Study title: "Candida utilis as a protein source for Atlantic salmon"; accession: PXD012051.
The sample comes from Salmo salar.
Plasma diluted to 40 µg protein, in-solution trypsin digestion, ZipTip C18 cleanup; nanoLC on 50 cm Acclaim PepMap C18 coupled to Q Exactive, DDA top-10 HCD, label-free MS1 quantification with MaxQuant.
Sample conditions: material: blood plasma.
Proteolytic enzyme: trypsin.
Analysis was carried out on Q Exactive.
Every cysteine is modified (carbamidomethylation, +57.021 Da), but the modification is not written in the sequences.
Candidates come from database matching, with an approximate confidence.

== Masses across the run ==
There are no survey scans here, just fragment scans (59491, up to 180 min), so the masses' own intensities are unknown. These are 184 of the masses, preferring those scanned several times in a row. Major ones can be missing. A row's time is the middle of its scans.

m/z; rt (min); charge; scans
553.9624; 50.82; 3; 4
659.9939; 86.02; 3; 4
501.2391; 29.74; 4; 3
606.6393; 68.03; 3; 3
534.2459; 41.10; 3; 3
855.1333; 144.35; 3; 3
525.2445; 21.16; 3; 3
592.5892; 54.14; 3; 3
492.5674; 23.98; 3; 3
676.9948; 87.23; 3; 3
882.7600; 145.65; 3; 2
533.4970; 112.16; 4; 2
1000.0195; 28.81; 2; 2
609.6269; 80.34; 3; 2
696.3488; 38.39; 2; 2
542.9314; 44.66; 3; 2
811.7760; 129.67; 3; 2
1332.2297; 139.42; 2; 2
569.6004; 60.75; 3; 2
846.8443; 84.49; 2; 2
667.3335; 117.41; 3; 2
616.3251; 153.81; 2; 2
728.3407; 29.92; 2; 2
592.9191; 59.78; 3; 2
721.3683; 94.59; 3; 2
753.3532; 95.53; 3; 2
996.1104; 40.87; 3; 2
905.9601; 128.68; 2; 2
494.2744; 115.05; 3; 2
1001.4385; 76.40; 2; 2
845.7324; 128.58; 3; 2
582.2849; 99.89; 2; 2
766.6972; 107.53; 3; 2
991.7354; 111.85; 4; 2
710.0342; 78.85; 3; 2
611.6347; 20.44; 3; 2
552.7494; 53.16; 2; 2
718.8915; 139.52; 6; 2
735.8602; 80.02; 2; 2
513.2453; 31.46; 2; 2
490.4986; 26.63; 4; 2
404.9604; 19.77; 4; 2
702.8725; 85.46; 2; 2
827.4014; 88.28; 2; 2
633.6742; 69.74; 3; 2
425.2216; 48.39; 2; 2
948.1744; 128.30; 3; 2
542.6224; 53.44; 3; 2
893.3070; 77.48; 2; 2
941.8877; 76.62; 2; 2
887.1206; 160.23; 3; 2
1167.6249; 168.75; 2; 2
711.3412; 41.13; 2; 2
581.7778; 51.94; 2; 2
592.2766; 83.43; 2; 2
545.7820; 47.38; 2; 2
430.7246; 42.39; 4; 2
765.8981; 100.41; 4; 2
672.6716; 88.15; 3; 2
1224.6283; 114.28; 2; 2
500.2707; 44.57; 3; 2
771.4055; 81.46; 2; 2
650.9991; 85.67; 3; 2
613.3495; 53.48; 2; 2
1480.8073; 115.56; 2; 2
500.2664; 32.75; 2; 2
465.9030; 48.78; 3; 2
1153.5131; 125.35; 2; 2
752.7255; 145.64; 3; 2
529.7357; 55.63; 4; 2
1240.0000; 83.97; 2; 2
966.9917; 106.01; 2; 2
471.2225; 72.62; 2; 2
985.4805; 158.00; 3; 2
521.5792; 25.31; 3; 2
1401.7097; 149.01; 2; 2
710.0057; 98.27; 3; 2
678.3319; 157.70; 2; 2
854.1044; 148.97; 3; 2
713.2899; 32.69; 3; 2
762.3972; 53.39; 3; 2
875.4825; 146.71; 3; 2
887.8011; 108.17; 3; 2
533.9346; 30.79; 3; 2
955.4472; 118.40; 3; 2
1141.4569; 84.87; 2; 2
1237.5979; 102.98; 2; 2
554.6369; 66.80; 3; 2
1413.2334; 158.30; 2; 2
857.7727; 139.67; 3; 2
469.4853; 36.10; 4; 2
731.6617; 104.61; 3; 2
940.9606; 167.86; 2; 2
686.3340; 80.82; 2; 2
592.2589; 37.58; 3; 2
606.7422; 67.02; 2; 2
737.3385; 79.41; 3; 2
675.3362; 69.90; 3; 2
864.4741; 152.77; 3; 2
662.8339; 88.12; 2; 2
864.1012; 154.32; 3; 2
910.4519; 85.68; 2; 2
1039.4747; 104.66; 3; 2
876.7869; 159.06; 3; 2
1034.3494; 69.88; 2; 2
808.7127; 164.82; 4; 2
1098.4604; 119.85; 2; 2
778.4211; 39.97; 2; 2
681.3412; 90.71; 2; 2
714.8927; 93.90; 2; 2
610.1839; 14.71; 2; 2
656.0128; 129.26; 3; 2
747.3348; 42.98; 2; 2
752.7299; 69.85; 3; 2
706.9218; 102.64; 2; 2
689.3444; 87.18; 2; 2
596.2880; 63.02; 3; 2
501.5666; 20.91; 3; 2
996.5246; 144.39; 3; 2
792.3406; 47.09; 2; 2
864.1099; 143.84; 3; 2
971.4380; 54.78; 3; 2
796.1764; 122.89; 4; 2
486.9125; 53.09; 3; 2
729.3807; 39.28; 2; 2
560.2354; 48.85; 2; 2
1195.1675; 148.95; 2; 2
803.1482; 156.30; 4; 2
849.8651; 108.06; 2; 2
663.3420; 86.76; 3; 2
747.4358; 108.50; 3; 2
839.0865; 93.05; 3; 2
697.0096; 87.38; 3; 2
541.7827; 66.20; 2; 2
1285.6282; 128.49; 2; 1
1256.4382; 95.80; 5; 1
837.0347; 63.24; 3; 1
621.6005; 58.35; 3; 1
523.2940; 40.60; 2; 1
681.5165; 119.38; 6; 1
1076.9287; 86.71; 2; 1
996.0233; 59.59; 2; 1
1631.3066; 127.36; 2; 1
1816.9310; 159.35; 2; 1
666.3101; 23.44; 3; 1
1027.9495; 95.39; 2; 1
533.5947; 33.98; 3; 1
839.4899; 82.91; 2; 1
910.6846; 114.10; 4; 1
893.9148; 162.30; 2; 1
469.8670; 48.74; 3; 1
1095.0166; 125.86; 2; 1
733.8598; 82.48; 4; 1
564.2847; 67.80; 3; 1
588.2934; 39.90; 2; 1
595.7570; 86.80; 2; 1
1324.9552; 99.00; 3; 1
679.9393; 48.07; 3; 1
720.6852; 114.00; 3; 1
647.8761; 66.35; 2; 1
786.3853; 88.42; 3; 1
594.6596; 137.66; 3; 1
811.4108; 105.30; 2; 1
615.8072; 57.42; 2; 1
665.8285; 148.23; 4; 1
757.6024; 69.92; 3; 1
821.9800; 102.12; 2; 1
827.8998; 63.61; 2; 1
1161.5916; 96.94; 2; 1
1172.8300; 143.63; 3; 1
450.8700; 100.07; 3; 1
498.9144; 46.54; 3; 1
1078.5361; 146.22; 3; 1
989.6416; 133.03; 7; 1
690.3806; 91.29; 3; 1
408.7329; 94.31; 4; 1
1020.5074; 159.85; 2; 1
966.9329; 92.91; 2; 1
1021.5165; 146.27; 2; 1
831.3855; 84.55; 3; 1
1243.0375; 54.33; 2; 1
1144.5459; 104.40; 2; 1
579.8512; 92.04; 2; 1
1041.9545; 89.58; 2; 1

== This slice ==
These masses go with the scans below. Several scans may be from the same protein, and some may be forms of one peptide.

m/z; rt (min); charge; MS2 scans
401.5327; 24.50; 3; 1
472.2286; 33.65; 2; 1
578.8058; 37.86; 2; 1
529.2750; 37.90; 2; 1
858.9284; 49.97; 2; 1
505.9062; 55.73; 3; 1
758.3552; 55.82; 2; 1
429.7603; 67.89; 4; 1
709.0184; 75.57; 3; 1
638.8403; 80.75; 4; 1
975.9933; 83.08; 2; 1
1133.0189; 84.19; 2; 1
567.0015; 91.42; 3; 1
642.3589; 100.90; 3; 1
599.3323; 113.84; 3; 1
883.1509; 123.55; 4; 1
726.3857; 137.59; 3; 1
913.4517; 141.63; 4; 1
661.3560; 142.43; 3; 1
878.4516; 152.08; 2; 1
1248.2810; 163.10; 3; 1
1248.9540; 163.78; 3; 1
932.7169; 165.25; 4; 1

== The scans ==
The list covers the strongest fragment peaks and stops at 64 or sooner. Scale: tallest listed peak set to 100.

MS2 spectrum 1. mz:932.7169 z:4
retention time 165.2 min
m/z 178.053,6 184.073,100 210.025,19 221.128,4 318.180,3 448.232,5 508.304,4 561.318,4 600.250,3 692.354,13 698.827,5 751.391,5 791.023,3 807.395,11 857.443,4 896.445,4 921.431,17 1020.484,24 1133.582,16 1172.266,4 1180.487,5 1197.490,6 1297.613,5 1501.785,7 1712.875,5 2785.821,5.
Match: TFDNSAFEVDAVVFAMGLVPNPSALLVNDMLAMAR with an M+2 precursor, 0.85
From: Apolipoprotein B-100 isoform X1 (apobb.1, A0A1S3M8X5)
Ion assignments: 448.232 [y4], 561.318 [y5], 692.354 [y6], 807.395 [y7], 921.431 [y8], 1020.484 [y9], 1133.582 [y10], 1501.785 [y14], 751.391 [y14++], 1712.875 [y16], 1197.490 [b11], 1180.487 [b11-NH3], 221.128 [a2], 318.180 [internal VFA]

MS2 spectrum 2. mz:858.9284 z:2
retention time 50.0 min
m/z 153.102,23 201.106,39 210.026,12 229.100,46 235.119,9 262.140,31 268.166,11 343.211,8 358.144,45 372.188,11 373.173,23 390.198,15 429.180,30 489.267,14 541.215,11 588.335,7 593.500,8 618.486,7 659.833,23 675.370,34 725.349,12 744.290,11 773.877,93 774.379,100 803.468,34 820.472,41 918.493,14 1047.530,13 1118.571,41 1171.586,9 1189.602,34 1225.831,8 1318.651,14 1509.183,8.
Match: GLPMEAAEDKSVVQDK, 0.99
From: Apolipoprotein B-100 isoform X1 (apobb.1, A0A1S3M8X5)
Ion assignments: 262.140 [y2], 390.198 [y3], 489.267 [y4], 588.335 [y5], 675.370 [y6], 803.468 [y7], 918.493 [y8], 1047.530 [y9], 1118.571 [y10], 1189.602 [y11], 1318.651 [y12], 659.833 [y12++], 725.349 [y13++], 773.877 [y14++], 268.166 [b3], 372.188 [y3-H2O], 373.173 [y3-NH3], 1171.586 [y11-H2O], 153.102 [b2-H2O], 201.106 [internal PM-CO], 229.100 [internal PM], 358.144 [internal PME], 429.180 [internal PMEA], 774.379 [y14++ isotope]

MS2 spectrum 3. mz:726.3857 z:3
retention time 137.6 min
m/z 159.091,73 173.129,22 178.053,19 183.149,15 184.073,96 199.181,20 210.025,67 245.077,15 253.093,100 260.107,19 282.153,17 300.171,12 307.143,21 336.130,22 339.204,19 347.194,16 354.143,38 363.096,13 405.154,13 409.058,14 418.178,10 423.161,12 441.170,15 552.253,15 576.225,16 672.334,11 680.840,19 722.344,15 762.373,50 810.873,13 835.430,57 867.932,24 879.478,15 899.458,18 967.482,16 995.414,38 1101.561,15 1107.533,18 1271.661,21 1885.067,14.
Match: DHTSPLALISGMHYPLAQLI, 0.90
From: Apolipoprotein B-100 isoform X1 (apobb.1, A0A1S3M8X5)
Ion assignments: 253.093 [b2], 354.143 [b3], 441.170 [b4], 722.344 [b7], 835.430 [b8], 680.840 [b13++], 762.373 [b14++], 336.130 [b3-H2O], 423.161 [b4-H2O]

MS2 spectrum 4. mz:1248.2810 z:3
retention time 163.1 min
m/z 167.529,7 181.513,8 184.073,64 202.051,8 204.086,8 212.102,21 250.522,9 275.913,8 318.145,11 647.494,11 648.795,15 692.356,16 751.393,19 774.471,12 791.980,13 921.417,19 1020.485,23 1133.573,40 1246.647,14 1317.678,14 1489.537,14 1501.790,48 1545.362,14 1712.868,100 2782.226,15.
Match: TFDNSAFEVDAVVFAM[Oxidation]GLVPNPSALLVNDMLAMAR with an M+1 precursor, 0.55; else TFDN[Deamidated]SAFEVDAVVFAM[Oxidation]GLVPNPSALLVNDMLAMAR, 0.05
The 1 Da shift has two readings: isotope or deamidation.
From: Apolipoprotein B-100 isoform X1 (apobb.1, A0A1S3M8X5), if the peptide is right
Ion assignments (first sequence): 692.356 [y6], 921.417 [y8], 1020.485 [y9], 1133.573 [y10], 1246.647 [y11], 1317.678 [y12], 1501.790 [y14], 751.393 [y14++], 1712.868 [y16], 212.102 [internal PN], 318.145 [internal M[Oxidation]GL]

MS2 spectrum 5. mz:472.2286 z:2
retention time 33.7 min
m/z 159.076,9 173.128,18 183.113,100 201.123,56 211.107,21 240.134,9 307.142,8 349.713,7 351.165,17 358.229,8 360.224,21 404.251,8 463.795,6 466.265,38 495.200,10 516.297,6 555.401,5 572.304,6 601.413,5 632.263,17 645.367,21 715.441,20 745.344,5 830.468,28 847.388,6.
Match: PTIHGMCK, 0.90
From: Apolipoprotein B-100 isoform X1 (apobb.1, A0A1S3M8X5)
Ion assignments: 307.142 [y2], 495.200 [y4], 632.263 [y5], 745.344 [y6]

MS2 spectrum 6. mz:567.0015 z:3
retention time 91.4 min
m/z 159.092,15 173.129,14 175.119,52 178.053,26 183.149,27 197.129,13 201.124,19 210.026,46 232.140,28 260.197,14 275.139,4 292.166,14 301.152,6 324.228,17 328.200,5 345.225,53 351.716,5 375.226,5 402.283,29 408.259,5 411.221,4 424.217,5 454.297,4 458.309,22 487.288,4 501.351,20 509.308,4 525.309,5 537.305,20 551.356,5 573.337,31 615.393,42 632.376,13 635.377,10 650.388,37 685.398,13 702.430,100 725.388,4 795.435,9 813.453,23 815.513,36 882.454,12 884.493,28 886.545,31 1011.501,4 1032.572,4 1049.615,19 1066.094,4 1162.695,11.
Match: [Gln->pyro-Glu]-QSKPILYALSNVVKR, 0.99
From: Apolipoprotein B-100 isoform X1 (apobb.1, A0A1S3M8X5)
Ion assignments: 175.119 [y1], 402.283 [y3], 501.351 [y4], 615.393 [y5], 702.430 [y6], 351.716 [y6++], 815.513 [y7], 408.259 [y7++], 886.545 [y8], 1049.615 [y9], 525.309 [y9++], 1162.695 [y10], 424.217 [b4], 537.305 [b5], 650.388 [b6], 813.453 [b7], 884.493 [b8], 685.398 [y6-NH3], 1032.572 [y9-NH3], 573.337 [y10-NH3++], 632.376 [b6-H2O], 795.435 [b7-H2O], 509.308 [a5], 173.129 [internal LS-CO], 201.124 [internal LS], 301.152 [internal SNV], 324.228 [internal PIL]

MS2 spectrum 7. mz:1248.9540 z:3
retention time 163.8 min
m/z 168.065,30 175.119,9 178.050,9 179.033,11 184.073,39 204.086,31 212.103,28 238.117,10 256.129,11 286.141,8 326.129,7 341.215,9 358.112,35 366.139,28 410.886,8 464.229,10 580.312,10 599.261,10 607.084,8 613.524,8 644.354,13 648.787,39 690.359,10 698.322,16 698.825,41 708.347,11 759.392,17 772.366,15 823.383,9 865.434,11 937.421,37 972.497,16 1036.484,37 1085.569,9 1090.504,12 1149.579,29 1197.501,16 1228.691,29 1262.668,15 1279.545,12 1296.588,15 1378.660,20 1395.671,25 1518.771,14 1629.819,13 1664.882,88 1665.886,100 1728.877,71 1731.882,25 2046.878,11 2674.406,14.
Match: TFDNSAFEVDAVVFAMGLVPNPSALLVNDMLAM[Oxidation]AR with an M+3 precursor, 0.85
From: Apolipoprotein B-100 isoform X1 (apobb.1, A0A1S3M8X5)
Ion assignments: 175.119 [y1], 464.229 [y4], 708.347 [y6], 823.383 [y7], 937.421 [y8], 1036.484 [y9], 1149.579 [y10], 1262.668 [y11], 759.392 [y14++], 1728.877 [y16], 1197.501 [b11], 1296.588 [b12], 644.354 [y6-CH4SO], 972.497 [y9-CH4SO], 1664.882 [y16-CH4SO], 1279.545 [b12-NH3], 238.117 [internal PSA-H2O], 256.129 [internal PSA], 286.141 [internal VDA], 580.312 [internal PNPSAL], 1665.886 [y16-CH4SO isotope]

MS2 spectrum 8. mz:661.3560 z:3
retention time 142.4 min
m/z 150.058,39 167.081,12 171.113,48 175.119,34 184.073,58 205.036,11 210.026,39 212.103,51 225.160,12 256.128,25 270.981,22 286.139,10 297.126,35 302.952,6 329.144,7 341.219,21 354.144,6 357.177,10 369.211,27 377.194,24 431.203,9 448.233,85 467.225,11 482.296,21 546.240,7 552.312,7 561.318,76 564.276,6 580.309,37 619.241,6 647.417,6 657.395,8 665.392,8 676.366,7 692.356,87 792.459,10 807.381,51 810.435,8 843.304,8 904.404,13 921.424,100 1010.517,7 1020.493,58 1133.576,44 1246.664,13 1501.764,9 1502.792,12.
Match: GLVPNPSALLVNDMLAMAR, 0.99
From: Apolipoprotein B-100 isoform X1 (apobb.1, A0A1S3M8X5)
Ion assignments: 175.119 [y1], 377.194 [y3], 448.233 [y4], 561.318 [y5], 692.356 [y6], 807.381 [y7], 921.424 [y8], 1020.493 [y9], 1133.576 [y10], 1246.664 [y11], 1501.764 [y14], 171.113 [b2], 431.203 [y4-NH3], 904.404 [y8-NH3], 212.103 [internal PN], 256.128 [internal PSA], 329.144 [internal VND], 369.211 [internal PSAL], 467.225 [internal PNPSA], 482.296 [internal PSALL], 580.309 [internal PNPSAL]

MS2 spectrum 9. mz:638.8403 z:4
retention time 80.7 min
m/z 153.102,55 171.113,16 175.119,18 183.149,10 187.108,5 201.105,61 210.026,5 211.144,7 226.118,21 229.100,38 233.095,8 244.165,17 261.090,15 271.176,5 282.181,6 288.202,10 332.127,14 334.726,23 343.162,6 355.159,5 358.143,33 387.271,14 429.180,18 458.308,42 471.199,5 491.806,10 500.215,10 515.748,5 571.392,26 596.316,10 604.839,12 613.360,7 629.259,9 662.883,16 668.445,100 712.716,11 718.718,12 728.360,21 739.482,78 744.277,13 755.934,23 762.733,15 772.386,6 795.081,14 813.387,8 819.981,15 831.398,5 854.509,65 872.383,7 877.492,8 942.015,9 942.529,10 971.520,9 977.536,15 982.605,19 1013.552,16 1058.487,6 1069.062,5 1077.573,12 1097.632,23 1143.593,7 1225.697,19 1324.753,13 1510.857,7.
Relative to scan 2, this peptide measures about 835.49 Da heavier. Moved by the same mass, divided by the ion's charge: that scan's y2 to 1097.632 (y10 here), y3 to 1225.697 (y11 here), y4 to 1324.753 (y12 here), y6 to 1510.857 (y14 here), y12++ to 1077.573 (y20++ here).
Match: GLPMEAAEDKSVVQDKDAPLAVLR, 0.99
From: Apolipoprotein B-100 isoform X1 (apobb.1, A0A1S3M8X5)
Ion assignments: 175.119 [y1], 288.202 [y2], 387.271 [y3], 458.308 [y4], 571.392 [y5], 668.445 [y6], 334.726 [y6++], 739.482 [y7], 854.509 [y8], 982.605 [y9], 491.806 [y9++], 1097.632 [y10], 1225.697 [y11], 1324.753 [y12], 662.883 [y12++], 1510.857 [y14], 755.934 [y14++], 819.981 [y15++], 877.492 [y16++], 942.015 [y17++], 977.536 [y18++], 1077.573 [y20++], 718.718 [y20+++], 596.316 [y22++++], 171.113 [b2], 728.360 [b14++], 271.176 [y2-NH3], 604.839 [y11-NH3++], 1069.062 [y20-NH3++], 153.102 [b2-H2O], 183.149 [internal LP-CO], 187.108 [internal SV], 201.105 [internal PM-CO], 211.144 [internal LP], 229.100 [internal PM], 233.095 [internal ME-CO], 261.090 [internal ME], 282.181 [internal APL], 332.127 [internal MEA], 343.162 [internal VQD], 358.143 [internal PME], 429.180 [internal PMEA], 500.215 [internal PMEAA], 629.259 [internal PMEAAE]

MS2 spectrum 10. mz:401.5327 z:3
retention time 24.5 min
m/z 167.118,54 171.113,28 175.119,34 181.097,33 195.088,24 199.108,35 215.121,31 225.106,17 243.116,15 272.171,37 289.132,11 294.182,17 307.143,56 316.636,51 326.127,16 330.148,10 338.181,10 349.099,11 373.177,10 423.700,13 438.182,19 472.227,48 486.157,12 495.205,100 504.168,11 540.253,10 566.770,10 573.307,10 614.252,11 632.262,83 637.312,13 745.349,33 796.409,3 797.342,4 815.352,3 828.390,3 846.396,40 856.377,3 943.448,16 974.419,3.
Against scan 5, this peptide measures about 259.13 Da heavier. Recurring here: that scan's y2, y4, y5 and y6.
Match: KMPTIHGMCK, 0.99
From: Apolipoprotein B-100 isoform X1 (apobb.1, A0A1S3M8X5)
Ion assignments: 307.143 [y2], 438.182 [y3], 495.205 [y4], 632.262 [y5], 316.636 [y5++], 745.349 [y6], 373.177 [y6++], 846.396 [y7], 423.700 [y7++], 943.448 [y8], 472.227 [y8++], 289.132 [y2-H2O], 828.390 [y7-H2O], 243.116 [b2-NH3], 171.113 [internal PT-CO], 181.097 [internal PT-H2O], 195.088 [internal HG], 199.108 [internal PT], 326.127 [internal HGM], 330.148 [internal MPT], 349.099 [internal GMC], 486.157 [internal HGMC], 637.312 [internal PTIHGM]

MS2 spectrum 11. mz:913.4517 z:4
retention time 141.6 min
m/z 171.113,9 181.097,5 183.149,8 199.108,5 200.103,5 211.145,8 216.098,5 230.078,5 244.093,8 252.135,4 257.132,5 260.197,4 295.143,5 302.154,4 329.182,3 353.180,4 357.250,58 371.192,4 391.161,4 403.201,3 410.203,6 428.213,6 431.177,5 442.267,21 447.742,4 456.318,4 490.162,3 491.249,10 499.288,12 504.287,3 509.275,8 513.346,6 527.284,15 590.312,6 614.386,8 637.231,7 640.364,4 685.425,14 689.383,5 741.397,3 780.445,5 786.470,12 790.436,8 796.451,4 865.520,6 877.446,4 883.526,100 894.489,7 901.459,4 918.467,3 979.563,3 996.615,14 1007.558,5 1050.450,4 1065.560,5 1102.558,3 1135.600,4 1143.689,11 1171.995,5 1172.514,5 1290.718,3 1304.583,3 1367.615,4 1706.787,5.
Match: GLMTNTDNEVFAHYIFM[Oxidation]DN[Deamidated]KFFLPTATGVPLK with an M+2 precursor, 0.45; else GLMTNTDNEVFAHYIFM[Oxidation]DNKFFLPTATGVPLK with an M+3 precursor, 0.25; else GLMTNTDN[Deamidated]EVFAHYIFM[Oxidation]DNKFFLPTATGVPLK with an M+2 precursor, 0.10; else GLMTN[Deamidated]TDNEVFAHYIFM[Oxidation]DNKFFLPTATGVPLK with an M+2 precursor, 0.10
The 1 Da shift has two readings: isotope or deamidation.
From: a variant or close relative of Apolipoprotein B-100 isoform X1 (apobb.1, A0A1S3M8X5)
Ion assignments (first sequence): 260.197 [y2], 357.250 [y3], 456.318 [y4], 614.386 [y6], 685.425 [y7], 786.470 [y8], 883.526 [y9], 442.267 [y9++], 996.615 [y10], 1143.689 [y11], 171.113 [b2], 302.154 [b3], 403.201 [b4], 1706.787 [b15], 865.520 [y9-H2O], 181.097 [internal PT-H2O], 183.149 [internal LP-CO], 199.108 [internal PT], 211.145 [internal LP], 216.098 [internal TN], 230.078 [internal DN], 244.093 [internal NE], 295.143 [internal FF], 329.182 [internal ATGV], 371.192 [internal PTAT], 428.213 [internal PTATG], 527.284 [internal PTATGV]

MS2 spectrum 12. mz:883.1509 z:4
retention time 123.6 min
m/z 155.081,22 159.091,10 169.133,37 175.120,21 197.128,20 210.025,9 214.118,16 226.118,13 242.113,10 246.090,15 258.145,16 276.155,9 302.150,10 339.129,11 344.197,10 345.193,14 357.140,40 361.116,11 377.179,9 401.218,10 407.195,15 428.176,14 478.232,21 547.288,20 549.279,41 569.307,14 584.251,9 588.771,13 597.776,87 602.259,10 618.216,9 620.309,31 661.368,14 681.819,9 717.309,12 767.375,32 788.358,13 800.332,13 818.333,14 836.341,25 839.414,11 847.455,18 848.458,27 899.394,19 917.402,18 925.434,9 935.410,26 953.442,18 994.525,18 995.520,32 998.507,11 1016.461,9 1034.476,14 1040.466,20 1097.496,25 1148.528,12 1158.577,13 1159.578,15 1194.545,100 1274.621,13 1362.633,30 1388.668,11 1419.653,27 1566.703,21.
Match: TTGCSLSEVVNMDAEGNPVFGPAPGSDAFAAAMEK with an M+2 precursor, 0.95
From: Apolipoprotein B-100 isoform X1 (apobb.1, A0A1S3M8X5)
Ion assignments: 276.155 [y2], 407.195 [y3], 478.232 [y4], 620.309 [y6], 767.375 [y7], 953.442 [y9], 1040.466 [y10], 1097.496 [y11], 1194.545 [y12], 597.776 [y12++], 1362.633 [y14], 681.819 [y14++], 1419.653 [y15], 1566.703 [y16], 836.341 [b8], 935.410 [b9], 1034.476 [b10], 1148.528 [b11], 258.145 [y2-H2O], 588.771 [y12-H2O++], 242.113 [b3-H2O], 602.259 [b6-H2O], 818.333 [b8-H2O], 917.402 [b9-H2O], 1016.461 [b10-H2O], 155.081 [internal GP], 169.133 [internal PV-CO], 197.128 [internal PV], 214.118 [internal VN], 226.118 [internal GPA], 246.090 [internal NM], 302.150 [internal FGP], 344.197 [internal PVF], 357.140 [internal PGSD], 361.116 [internal NMD], 401.218 [internal PVFG], 428.176 [internal PGSDA], 569.307 [internal PVFGPA]

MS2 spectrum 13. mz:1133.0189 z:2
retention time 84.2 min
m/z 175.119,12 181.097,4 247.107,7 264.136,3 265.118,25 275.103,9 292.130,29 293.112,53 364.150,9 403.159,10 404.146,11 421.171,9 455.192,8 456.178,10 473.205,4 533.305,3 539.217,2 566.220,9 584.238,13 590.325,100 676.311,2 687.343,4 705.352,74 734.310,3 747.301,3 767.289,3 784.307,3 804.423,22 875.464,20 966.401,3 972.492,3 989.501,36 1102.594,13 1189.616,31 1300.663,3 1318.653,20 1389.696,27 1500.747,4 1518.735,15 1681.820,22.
Match: YEYQYEAESLNAVN[Deamidated]GASSLR, 0.99
From: Apolipoprotein B-100 isoform X1 (apobb.1, A0A1S3M8X5)
Ion assignments: 175.119 [y1], 533.305 [y5], 590.325 [y6], 705.352 [y7], 804.423 [y8], 875.464 [y9], 989.501 [y10], 1102.594 [y11], 1189.616 [y12], 1318.653 [y13], 1389.696 [y14], 1518.735 [y15], 1681.820 [y16], 293.112 [b2], 456.178 [b3], 584.238 [b4], 747.301 [b5], 687.343 [y7-H2O], 1300.663 [y13-H2O], 1500.747 [y15-H2O], 275.103 [b2-H2O], 566.220 [b4-H2O], 265.118 [a2], 264.136 [internal YQ-CO], 292.130 [internal YQ], 364.150 [internal YEA], 403.159 [internal EYQ-H2O], 421.171 [internal EYQ], 455.192 [internal YQY]

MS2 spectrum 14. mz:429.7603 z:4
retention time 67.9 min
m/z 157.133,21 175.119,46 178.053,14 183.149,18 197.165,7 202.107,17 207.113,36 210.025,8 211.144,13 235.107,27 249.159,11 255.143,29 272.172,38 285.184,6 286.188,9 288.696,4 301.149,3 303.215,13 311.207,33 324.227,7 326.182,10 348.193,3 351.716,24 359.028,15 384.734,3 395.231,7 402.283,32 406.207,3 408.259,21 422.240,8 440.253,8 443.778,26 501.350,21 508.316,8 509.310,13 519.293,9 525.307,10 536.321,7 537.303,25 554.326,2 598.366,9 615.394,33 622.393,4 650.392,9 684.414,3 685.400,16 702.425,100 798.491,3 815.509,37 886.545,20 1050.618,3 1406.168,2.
Against scan 6, this peptide measures about 17.03 Da heavier. Recurring here: that scan's y4, y5, y6, y6++, y7, y7++, y8 and y9++. Shifted by that mass: scan 6's b5 to 554.326.
Match: QSKPILYALSNVVKR, 0.99
From: Apolipoprotein B-100 isoform X1 (apobb.1, A0A1S3M8X5)
Ion assignments: 175.119 [y1], 303.215 [y2], 402.283 [y3], 501.350 [y4], 615.394 [y5], 702.425 [y6], 351.716 [y6++], 815.509 [y7], 408.259 [y7++], 886.545 [y8], 443.778 [y8++], 525.307 [y9++], 554.326 [b5], 286.188 [y2-NH3], 598.366 [y5-NH3], 684.414 [y6-H2O], 685.400 [y6-NH3], 798.491 [y7-NH3], 326.182 [b3-H2O], 536.321 [b5-H2O], 537.303 [b5-NH3], 650.392 [b6-NH3], 183.149 [internal PI-CO], 207.113 [internal YA-CO], 211.144 [internal PI], 235.107 [internal YA], 301.149 [internal SNV], 324.227 [internal PIL], 348.193 [internal LYA]

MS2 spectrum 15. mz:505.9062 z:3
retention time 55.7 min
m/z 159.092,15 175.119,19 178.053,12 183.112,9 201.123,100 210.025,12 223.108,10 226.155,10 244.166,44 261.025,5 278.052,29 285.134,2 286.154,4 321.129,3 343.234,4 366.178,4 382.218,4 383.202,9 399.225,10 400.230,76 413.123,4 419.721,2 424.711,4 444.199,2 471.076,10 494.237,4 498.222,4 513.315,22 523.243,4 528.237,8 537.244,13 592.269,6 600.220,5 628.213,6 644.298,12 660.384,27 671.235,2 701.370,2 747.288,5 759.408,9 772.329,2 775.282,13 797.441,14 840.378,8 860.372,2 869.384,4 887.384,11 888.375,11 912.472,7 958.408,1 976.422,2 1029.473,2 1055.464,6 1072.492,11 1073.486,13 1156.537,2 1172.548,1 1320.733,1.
Match: DLSQCDHFIPQR, 0.99
From: Apolipoprotein B-100 isoform X1 (apobb.1, A0A1S3M8X5)
Ion assignments: 175.119 [y1], 400.230 [y3], 513.315 [y4], 660.384 [y5], 797.441 [y6], 399.225 [y6++], 912.472 [y7], 1072.492 [y8], 644.298 [y10++], 286.154 [y2-NH3], 382.218 [y3-H2O], 383.202 [y3-NH3], 1055.464 [y8-NH3], 528.237 [y8-NH3++], 592.269 [y9-NH3++], 201.123 [a2], 285.134 [internal HF], 413.123 [internal CDH], 1073.486 [y8 isotope]

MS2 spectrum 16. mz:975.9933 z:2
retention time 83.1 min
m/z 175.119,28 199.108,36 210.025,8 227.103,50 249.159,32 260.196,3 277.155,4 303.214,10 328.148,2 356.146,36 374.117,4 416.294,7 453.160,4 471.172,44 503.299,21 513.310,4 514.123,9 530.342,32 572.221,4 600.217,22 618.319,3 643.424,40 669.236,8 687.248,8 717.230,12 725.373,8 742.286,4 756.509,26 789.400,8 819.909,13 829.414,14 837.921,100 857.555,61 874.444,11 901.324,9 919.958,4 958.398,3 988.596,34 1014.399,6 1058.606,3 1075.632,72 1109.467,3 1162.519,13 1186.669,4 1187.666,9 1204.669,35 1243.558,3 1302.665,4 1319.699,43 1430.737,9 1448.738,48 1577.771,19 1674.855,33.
Match: LYPEEDESMTILNIKR, 0.99
From: Apolipoprotein B-100 isoform X1 (apobb.1, A0A1S3M8X5)
Ion assignments: 175.119 [y1], 303.214 [y2], 416.294 [y3], 530.342 [y4], 643.424 [y5], 756.509 [y6], 857.555 [y7], 988.596 [y8], 1075.632 [y9], 1204.669 [y10], 1319.699 [y11], 1448.738 [y12], 1577.771 [y13], 789.400 [y13++], 837.921 [y14++], 277.155 [b2], 513.310 [y4-NH3], 1058.606 [y9-NH3], 1186.669 [y10-H2O], 1302.665 [y11-NH3], 1430.737 [y12-H2O], 829.414 [y14-NH3++], 249.159 [a2], 199.108 [internal PE-CO], 227.103 [internal PE], 356.146 [internal PEE], 374.117 [internal EED], 471.172 [internal PEED], 600.217 [internal PEEDE], 687.248 [internal PEEDES]

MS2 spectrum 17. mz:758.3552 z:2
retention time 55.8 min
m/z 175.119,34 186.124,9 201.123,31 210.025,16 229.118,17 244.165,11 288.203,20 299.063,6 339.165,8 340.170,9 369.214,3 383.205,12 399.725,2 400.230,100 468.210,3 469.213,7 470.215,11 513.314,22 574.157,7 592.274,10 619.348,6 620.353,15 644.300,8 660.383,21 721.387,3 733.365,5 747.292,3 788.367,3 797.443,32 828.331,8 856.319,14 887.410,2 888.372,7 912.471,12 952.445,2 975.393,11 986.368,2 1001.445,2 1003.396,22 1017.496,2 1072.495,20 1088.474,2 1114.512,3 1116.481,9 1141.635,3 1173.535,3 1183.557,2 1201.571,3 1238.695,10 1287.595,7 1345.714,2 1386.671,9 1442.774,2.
The same neutral mass as scan 15, at another charge and at about the same time. The peaks in common include that scan's y1, y3, y4, y5, y6, y7, y8 and y10++.
Match: DLSQCDHFIPQR, 0.99
From: Apolipoprotein B-100 isoform X1 (apobb.1, A0A1S3M8X5)
Ion assignments: 175.119 [y1], 400.230 [y3], 513.314 [y4], 660.383 [y5], 797.443 [y6], 912.471 [y7], 1072.495 [y8], 1287.595 [y10], 644.300 [y10++], 229.118 [b2], 856.319 [b7], 1003.396 [b8], 1116.481 [b9], 383.205 [y3-NH3], 592.274 [y9-NH3++], 986.368 [b8-NH3], 201.123 [a2], 828.331 [a7], 975.393 [a8]

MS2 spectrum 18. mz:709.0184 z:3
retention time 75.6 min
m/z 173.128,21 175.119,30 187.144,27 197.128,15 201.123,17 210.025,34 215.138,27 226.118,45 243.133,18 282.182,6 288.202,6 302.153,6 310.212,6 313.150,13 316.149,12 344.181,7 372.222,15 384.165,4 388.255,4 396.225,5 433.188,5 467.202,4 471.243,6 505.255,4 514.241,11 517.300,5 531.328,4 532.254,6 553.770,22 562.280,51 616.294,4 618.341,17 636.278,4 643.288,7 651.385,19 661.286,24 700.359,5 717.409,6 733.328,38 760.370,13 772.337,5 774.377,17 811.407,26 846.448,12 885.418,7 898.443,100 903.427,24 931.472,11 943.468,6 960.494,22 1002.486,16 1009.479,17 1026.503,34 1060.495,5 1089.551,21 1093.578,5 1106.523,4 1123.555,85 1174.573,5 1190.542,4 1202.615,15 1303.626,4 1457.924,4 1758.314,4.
Match: GSCKVEIEVPQSCSYILR, 0.99
From: Apolipoprotein B-100 isoform X1 (apobb.1, A0A1S3M8X5)
Ion assignments: 175.119 [y1], 288.202 [y2], 651.385 [y5], 811.407 [y6], 898.443 [y7], 1026.503 [y8], 1123.555 [y9], 562.280 [y9++], 433.188 [b4], 532.254 [b5], 661.286 [b6], 774.377 [b7], 903.427 [b8], 1002.486 [b9], 1009.479 [y8-NH3], 1106.523 [y9-NH3], 553.770 [y9-NH3++], 514.241 [b5-H2O], 643.288 [b6-H2O], 885.418 [b8-H2O], 772.337 [b14-H2O++], 197.128 [internal VP], 215.138 [internal EI-CO], 226.118 [internal PQ], 243.133 [internal EI], 313.150 [internal PQS], 471.243 [internal VEIE]

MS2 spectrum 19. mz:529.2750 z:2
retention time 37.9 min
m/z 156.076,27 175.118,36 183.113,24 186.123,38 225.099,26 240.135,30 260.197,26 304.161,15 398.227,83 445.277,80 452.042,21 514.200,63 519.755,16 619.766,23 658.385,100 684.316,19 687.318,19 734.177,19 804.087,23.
Match: FDHNVANLK, 0.99
From: Apolipoprotein B-100 isoform X1 (apobb.1, A0A1S3M8X5)
Ion assignments: 260.197 [y2], 445.277 [y4], 658.385 [y6], 398.227 [y7++], 514.200 [b4], 684.316 [b6]

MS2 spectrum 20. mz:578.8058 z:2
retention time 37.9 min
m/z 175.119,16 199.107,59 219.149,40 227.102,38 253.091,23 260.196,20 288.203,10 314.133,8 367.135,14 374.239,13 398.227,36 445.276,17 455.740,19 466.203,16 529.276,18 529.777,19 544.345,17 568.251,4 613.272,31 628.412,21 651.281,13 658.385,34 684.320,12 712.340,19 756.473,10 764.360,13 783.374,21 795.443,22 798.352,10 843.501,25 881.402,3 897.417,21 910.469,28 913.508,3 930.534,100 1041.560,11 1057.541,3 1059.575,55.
Compared with scan 19, this peptide measures about 99.06 Da heavier. The peaks in common include that scan's y2, y4, y6 and y7++. Shifted by that mass: scan 19's b4 to 613.272 (b5 here), b6 to 783.374 (b7 here).
Match: VFDHNVANLK, 0.90
From: Apolipoprotein B-100 isoform X1 (apobb.1, A0A1S3M8X5)
Ion assignments: 260.196 [y2], 374.239 [y3], 445.276 [y4], 544.345 [y5], 658.385 [y6], 795.443 [y7], 398.227 [y7++], 910.469 [y8], 455.740 [y8++], 1057.541 [y9], 529.276 [y9++], 613.272 [b5], 712.340 [b6], 783.374 [b7], 897.417 [b8], 219.149 [a2], 253.091 [internal DH], 367.135 [internal DHN], 466.203 [internal DHNV], 529.777 [y9++ isotope]

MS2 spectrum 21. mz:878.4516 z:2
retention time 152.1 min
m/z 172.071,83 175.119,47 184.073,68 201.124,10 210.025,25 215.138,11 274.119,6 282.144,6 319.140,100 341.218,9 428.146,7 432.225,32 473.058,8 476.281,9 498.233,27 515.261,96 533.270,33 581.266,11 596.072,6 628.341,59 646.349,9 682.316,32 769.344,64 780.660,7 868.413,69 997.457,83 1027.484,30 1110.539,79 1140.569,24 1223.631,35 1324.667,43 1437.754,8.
Match: [Carbamyl]-QFLTLLEVSTYNER, 0.90
From: Apolipoprotein B-100 isoform X1 (apobb.1, A0A1S3M8X5)
Ion assignments: 175.119 [y1], 581.266 [y4], 682.316 [y5], 769.344 [y6], 868.413 [y7], 997.457 [y8], 1110.539 [y9], 1223.631 [y10], 1324.667 [y11], 1437.754 [y12], 172.071 [b1], 319.140 [b2], 432.225 [b3], 533.270 [b4], 646.349 [b5], 515.261 [b4-H2O], 628.341 [b5-H2O], 215.138 [internal LT]

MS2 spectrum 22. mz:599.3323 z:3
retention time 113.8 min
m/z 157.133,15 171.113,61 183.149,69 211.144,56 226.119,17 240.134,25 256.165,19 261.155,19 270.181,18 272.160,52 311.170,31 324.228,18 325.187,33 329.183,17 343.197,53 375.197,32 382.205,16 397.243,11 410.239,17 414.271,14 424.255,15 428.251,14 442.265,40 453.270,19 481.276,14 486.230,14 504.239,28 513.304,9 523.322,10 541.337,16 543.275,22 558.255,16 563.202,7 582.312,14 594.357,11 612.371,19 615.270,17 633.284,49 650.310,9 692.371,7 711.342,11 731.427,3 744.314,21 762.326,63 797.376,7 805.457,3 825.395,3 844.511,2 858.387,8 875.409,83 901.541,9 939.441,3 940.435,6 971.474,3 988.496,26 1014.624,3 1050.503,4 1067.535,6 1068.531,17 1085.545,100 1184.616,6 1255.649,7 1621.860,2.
Match: GIVSALAVPLLEEENNK, 0.99
From: Apolipoprotein B-100 isoform X1 (apobb.1, A0A1S3M8X5)
Ion assignments: 261.155 [y2], 375.197 [y3], 504.239 [y4], 633.284 [y5], 762.326 [y6], 875.409 [y7], 988.496 [y8], 1085.545 [y9], 543.275 [y9++], 1184.616 [y10], 1255.649 [y11], 171.113 [b2], 270.181 [b3], 428.251 [b5], 541.337 [b6], 612.371 [b7], 486.230 [y4-H2O], 615.270 [y5-H2O], 744.314 [y6-H2O], 858.387 [y7-NH3], 971.474 [y8-NH3], 1067.535 [y9-H2O], 410.239 [b5-H2O], 523.322 [b6-H2O], 594.357 [b7-H2O], 183.149 [internal PL-CO], 211.144 [internal PL], 256.165 [internal ALA], 272.160 [internal SAL], 324.228 [internal PLL], 343.197 [internal SALA], 453.270 [internal PLLE], 582.312 [internal PLLEE]

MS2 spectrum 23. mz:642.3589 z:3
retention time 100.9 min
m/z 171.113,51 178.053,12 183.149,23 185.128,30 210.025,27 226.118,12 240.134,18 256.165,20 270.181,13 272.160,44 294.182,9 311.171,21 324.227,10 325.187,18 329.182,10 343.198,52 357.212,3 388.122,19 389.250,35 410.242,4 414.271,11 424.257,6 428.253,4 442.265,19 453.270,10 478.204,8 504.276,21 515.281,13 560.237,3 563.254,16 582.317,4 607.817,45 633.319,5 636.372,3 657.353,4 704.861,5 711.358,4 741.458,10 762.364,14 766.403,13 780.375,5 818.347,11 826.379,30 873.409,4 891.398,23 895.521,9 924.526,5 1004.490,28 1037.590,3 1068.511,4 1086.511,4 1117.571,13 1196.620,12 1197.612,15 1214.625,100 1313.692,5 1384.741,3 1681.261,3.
Compared with scan 22, this peptide measures about 129.08 Da heavier. Recurring here: scan 22's b2, b3 and b5. Moved by the same mass: that scan's y3 to 504.276 (y4 here), y4 to 633.319 (y5 here), y5 to 762.364 (y6 here), y6 to 891.398 (y7 here), y7 to 1004.490 (y8 here).
Match: GIVSALAVPLLEEEN[Deamidated]NKK, 0.90; else GIVSALAVPLLEEENN[Deamidated]KK, 0.05
Same sequence; the site is what is uncertain.
From: Apolipoprotein B-100 isoform X1 (apobb.1, A0A1S3M8X5)
Ion assignments (first sequence): 389.250 [y3], 504.276 [y4], 633.319 [y5], 762.364 [y6], 891.398 [y7], 1004.490 [y8], 1117.571 [y9], 1214.625 [y10], 607.817 [y10++], 1313.692 [y11], 657.353 [y11++], 1384.741 [y12], 171.113 [b2], 270.181 [b3], 357.212 [b4], 428.253 [b5], 1196.620 [y10-H2O], 1197.612 [y10-NH3], 410.242 [b5-H2O], 185.128 [internal AL], 256.165 [internal ALA], 272.160 [internal SAL], 324.227 [internal PLL], 343.198 [internal SALA], 453.270 [internal PLLE], 582.317 [internal PLLEE], 711.358 [internal PLLEEE]

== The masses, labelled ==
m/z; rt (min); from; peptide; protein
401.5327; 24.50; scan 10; KMPTIHGMCK; apobb.1
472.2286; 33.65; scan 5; PTIHGMCK; apobb.1
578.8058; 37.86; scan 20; VFDHNVANLK; apobb.1
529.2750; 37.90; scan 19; FDHNVANLK; apobb.1
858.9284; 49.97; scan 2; GLPMEAAEDKSVVQDK; apobb.1
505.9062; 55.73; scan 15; DLSQCDHFIPQR; apobb.1
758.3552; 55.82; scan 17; DLSQCDHFIPQR; apobb.1
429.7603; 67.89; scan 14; QSKPILYALSNVVKR; apobb.1
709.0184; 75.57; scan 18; GSCKVEIEVPQSCSYILR; apobb.1
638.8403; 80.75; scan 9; GLPMEAAEDKSVVQDKDAPLAVLR; apobb.1
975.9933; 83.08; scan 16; LYPEEDESMTILNIKR; apobb.1
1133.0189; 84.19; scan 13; YEYQYEAESLNAVN[Deamidated]GASSLR; apobb.1
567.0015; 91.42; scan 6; [Gln->pyro-Glu]-QSKPILYALSNVVKR; apobb.1
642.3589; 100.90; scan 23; GIVSALAVPLLEEEN[Deamidated]NKK (site uncertain); apobb.1
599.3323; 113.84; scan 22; GIVSALAVPLLEEENNK; apobb.1
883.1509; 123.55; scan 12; TTGCSLSEVVNMDAEGNPVFGPAPGSDAFAAAMEK with an M+2 precursor; apobb.1
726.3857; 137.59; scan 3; DHTSPLALISGMHYPLAQLI; apobb.1
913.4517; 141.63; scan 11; GLMTNTDNEVFAHYIFM[Oxidation]DN[Deamidated]KFFLPTATGVPLK with an M+2 precursor (uncertain); a variant or close relative of apobb.1
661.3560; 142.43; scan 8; GLVPNPSALLVNDMLAMAR; apobb.1
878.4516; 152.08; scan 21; [Carbamyl]-QFLTLLEVSTYNER; apobb.1
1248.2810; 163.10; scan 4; TFDNSAFEVDAVVFAM[Oxidation]GLVPNPSALLVNDMLAMAR with an M+1 precursor (uncertain); apobb.1, if the peptide is right
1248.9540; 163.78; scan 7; TFDNSAFEVDAVVFAMGLVPNPSALLVNDMLAM[Oxidation]AR with an M+3 precursor; apobb.1
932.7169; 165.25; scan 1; TFDNSAFEVDAVVFAMGLVPNPSALLVNDMLAMAR with an M+2 precursor; apobb.1

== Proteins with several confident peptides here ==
- Scans 1, 2, 3, 5, 6, 7, 8, 9, 10, 11, 12, 13, 14, 15, 16, 17, 18, 19, 20, 21, 22 and 23: 19 peptides of Apolipoprotein B-100 isoform X1 (apobb.1, A0A1S3M8X5) or of its close relatives. Scan 4 may belong here too.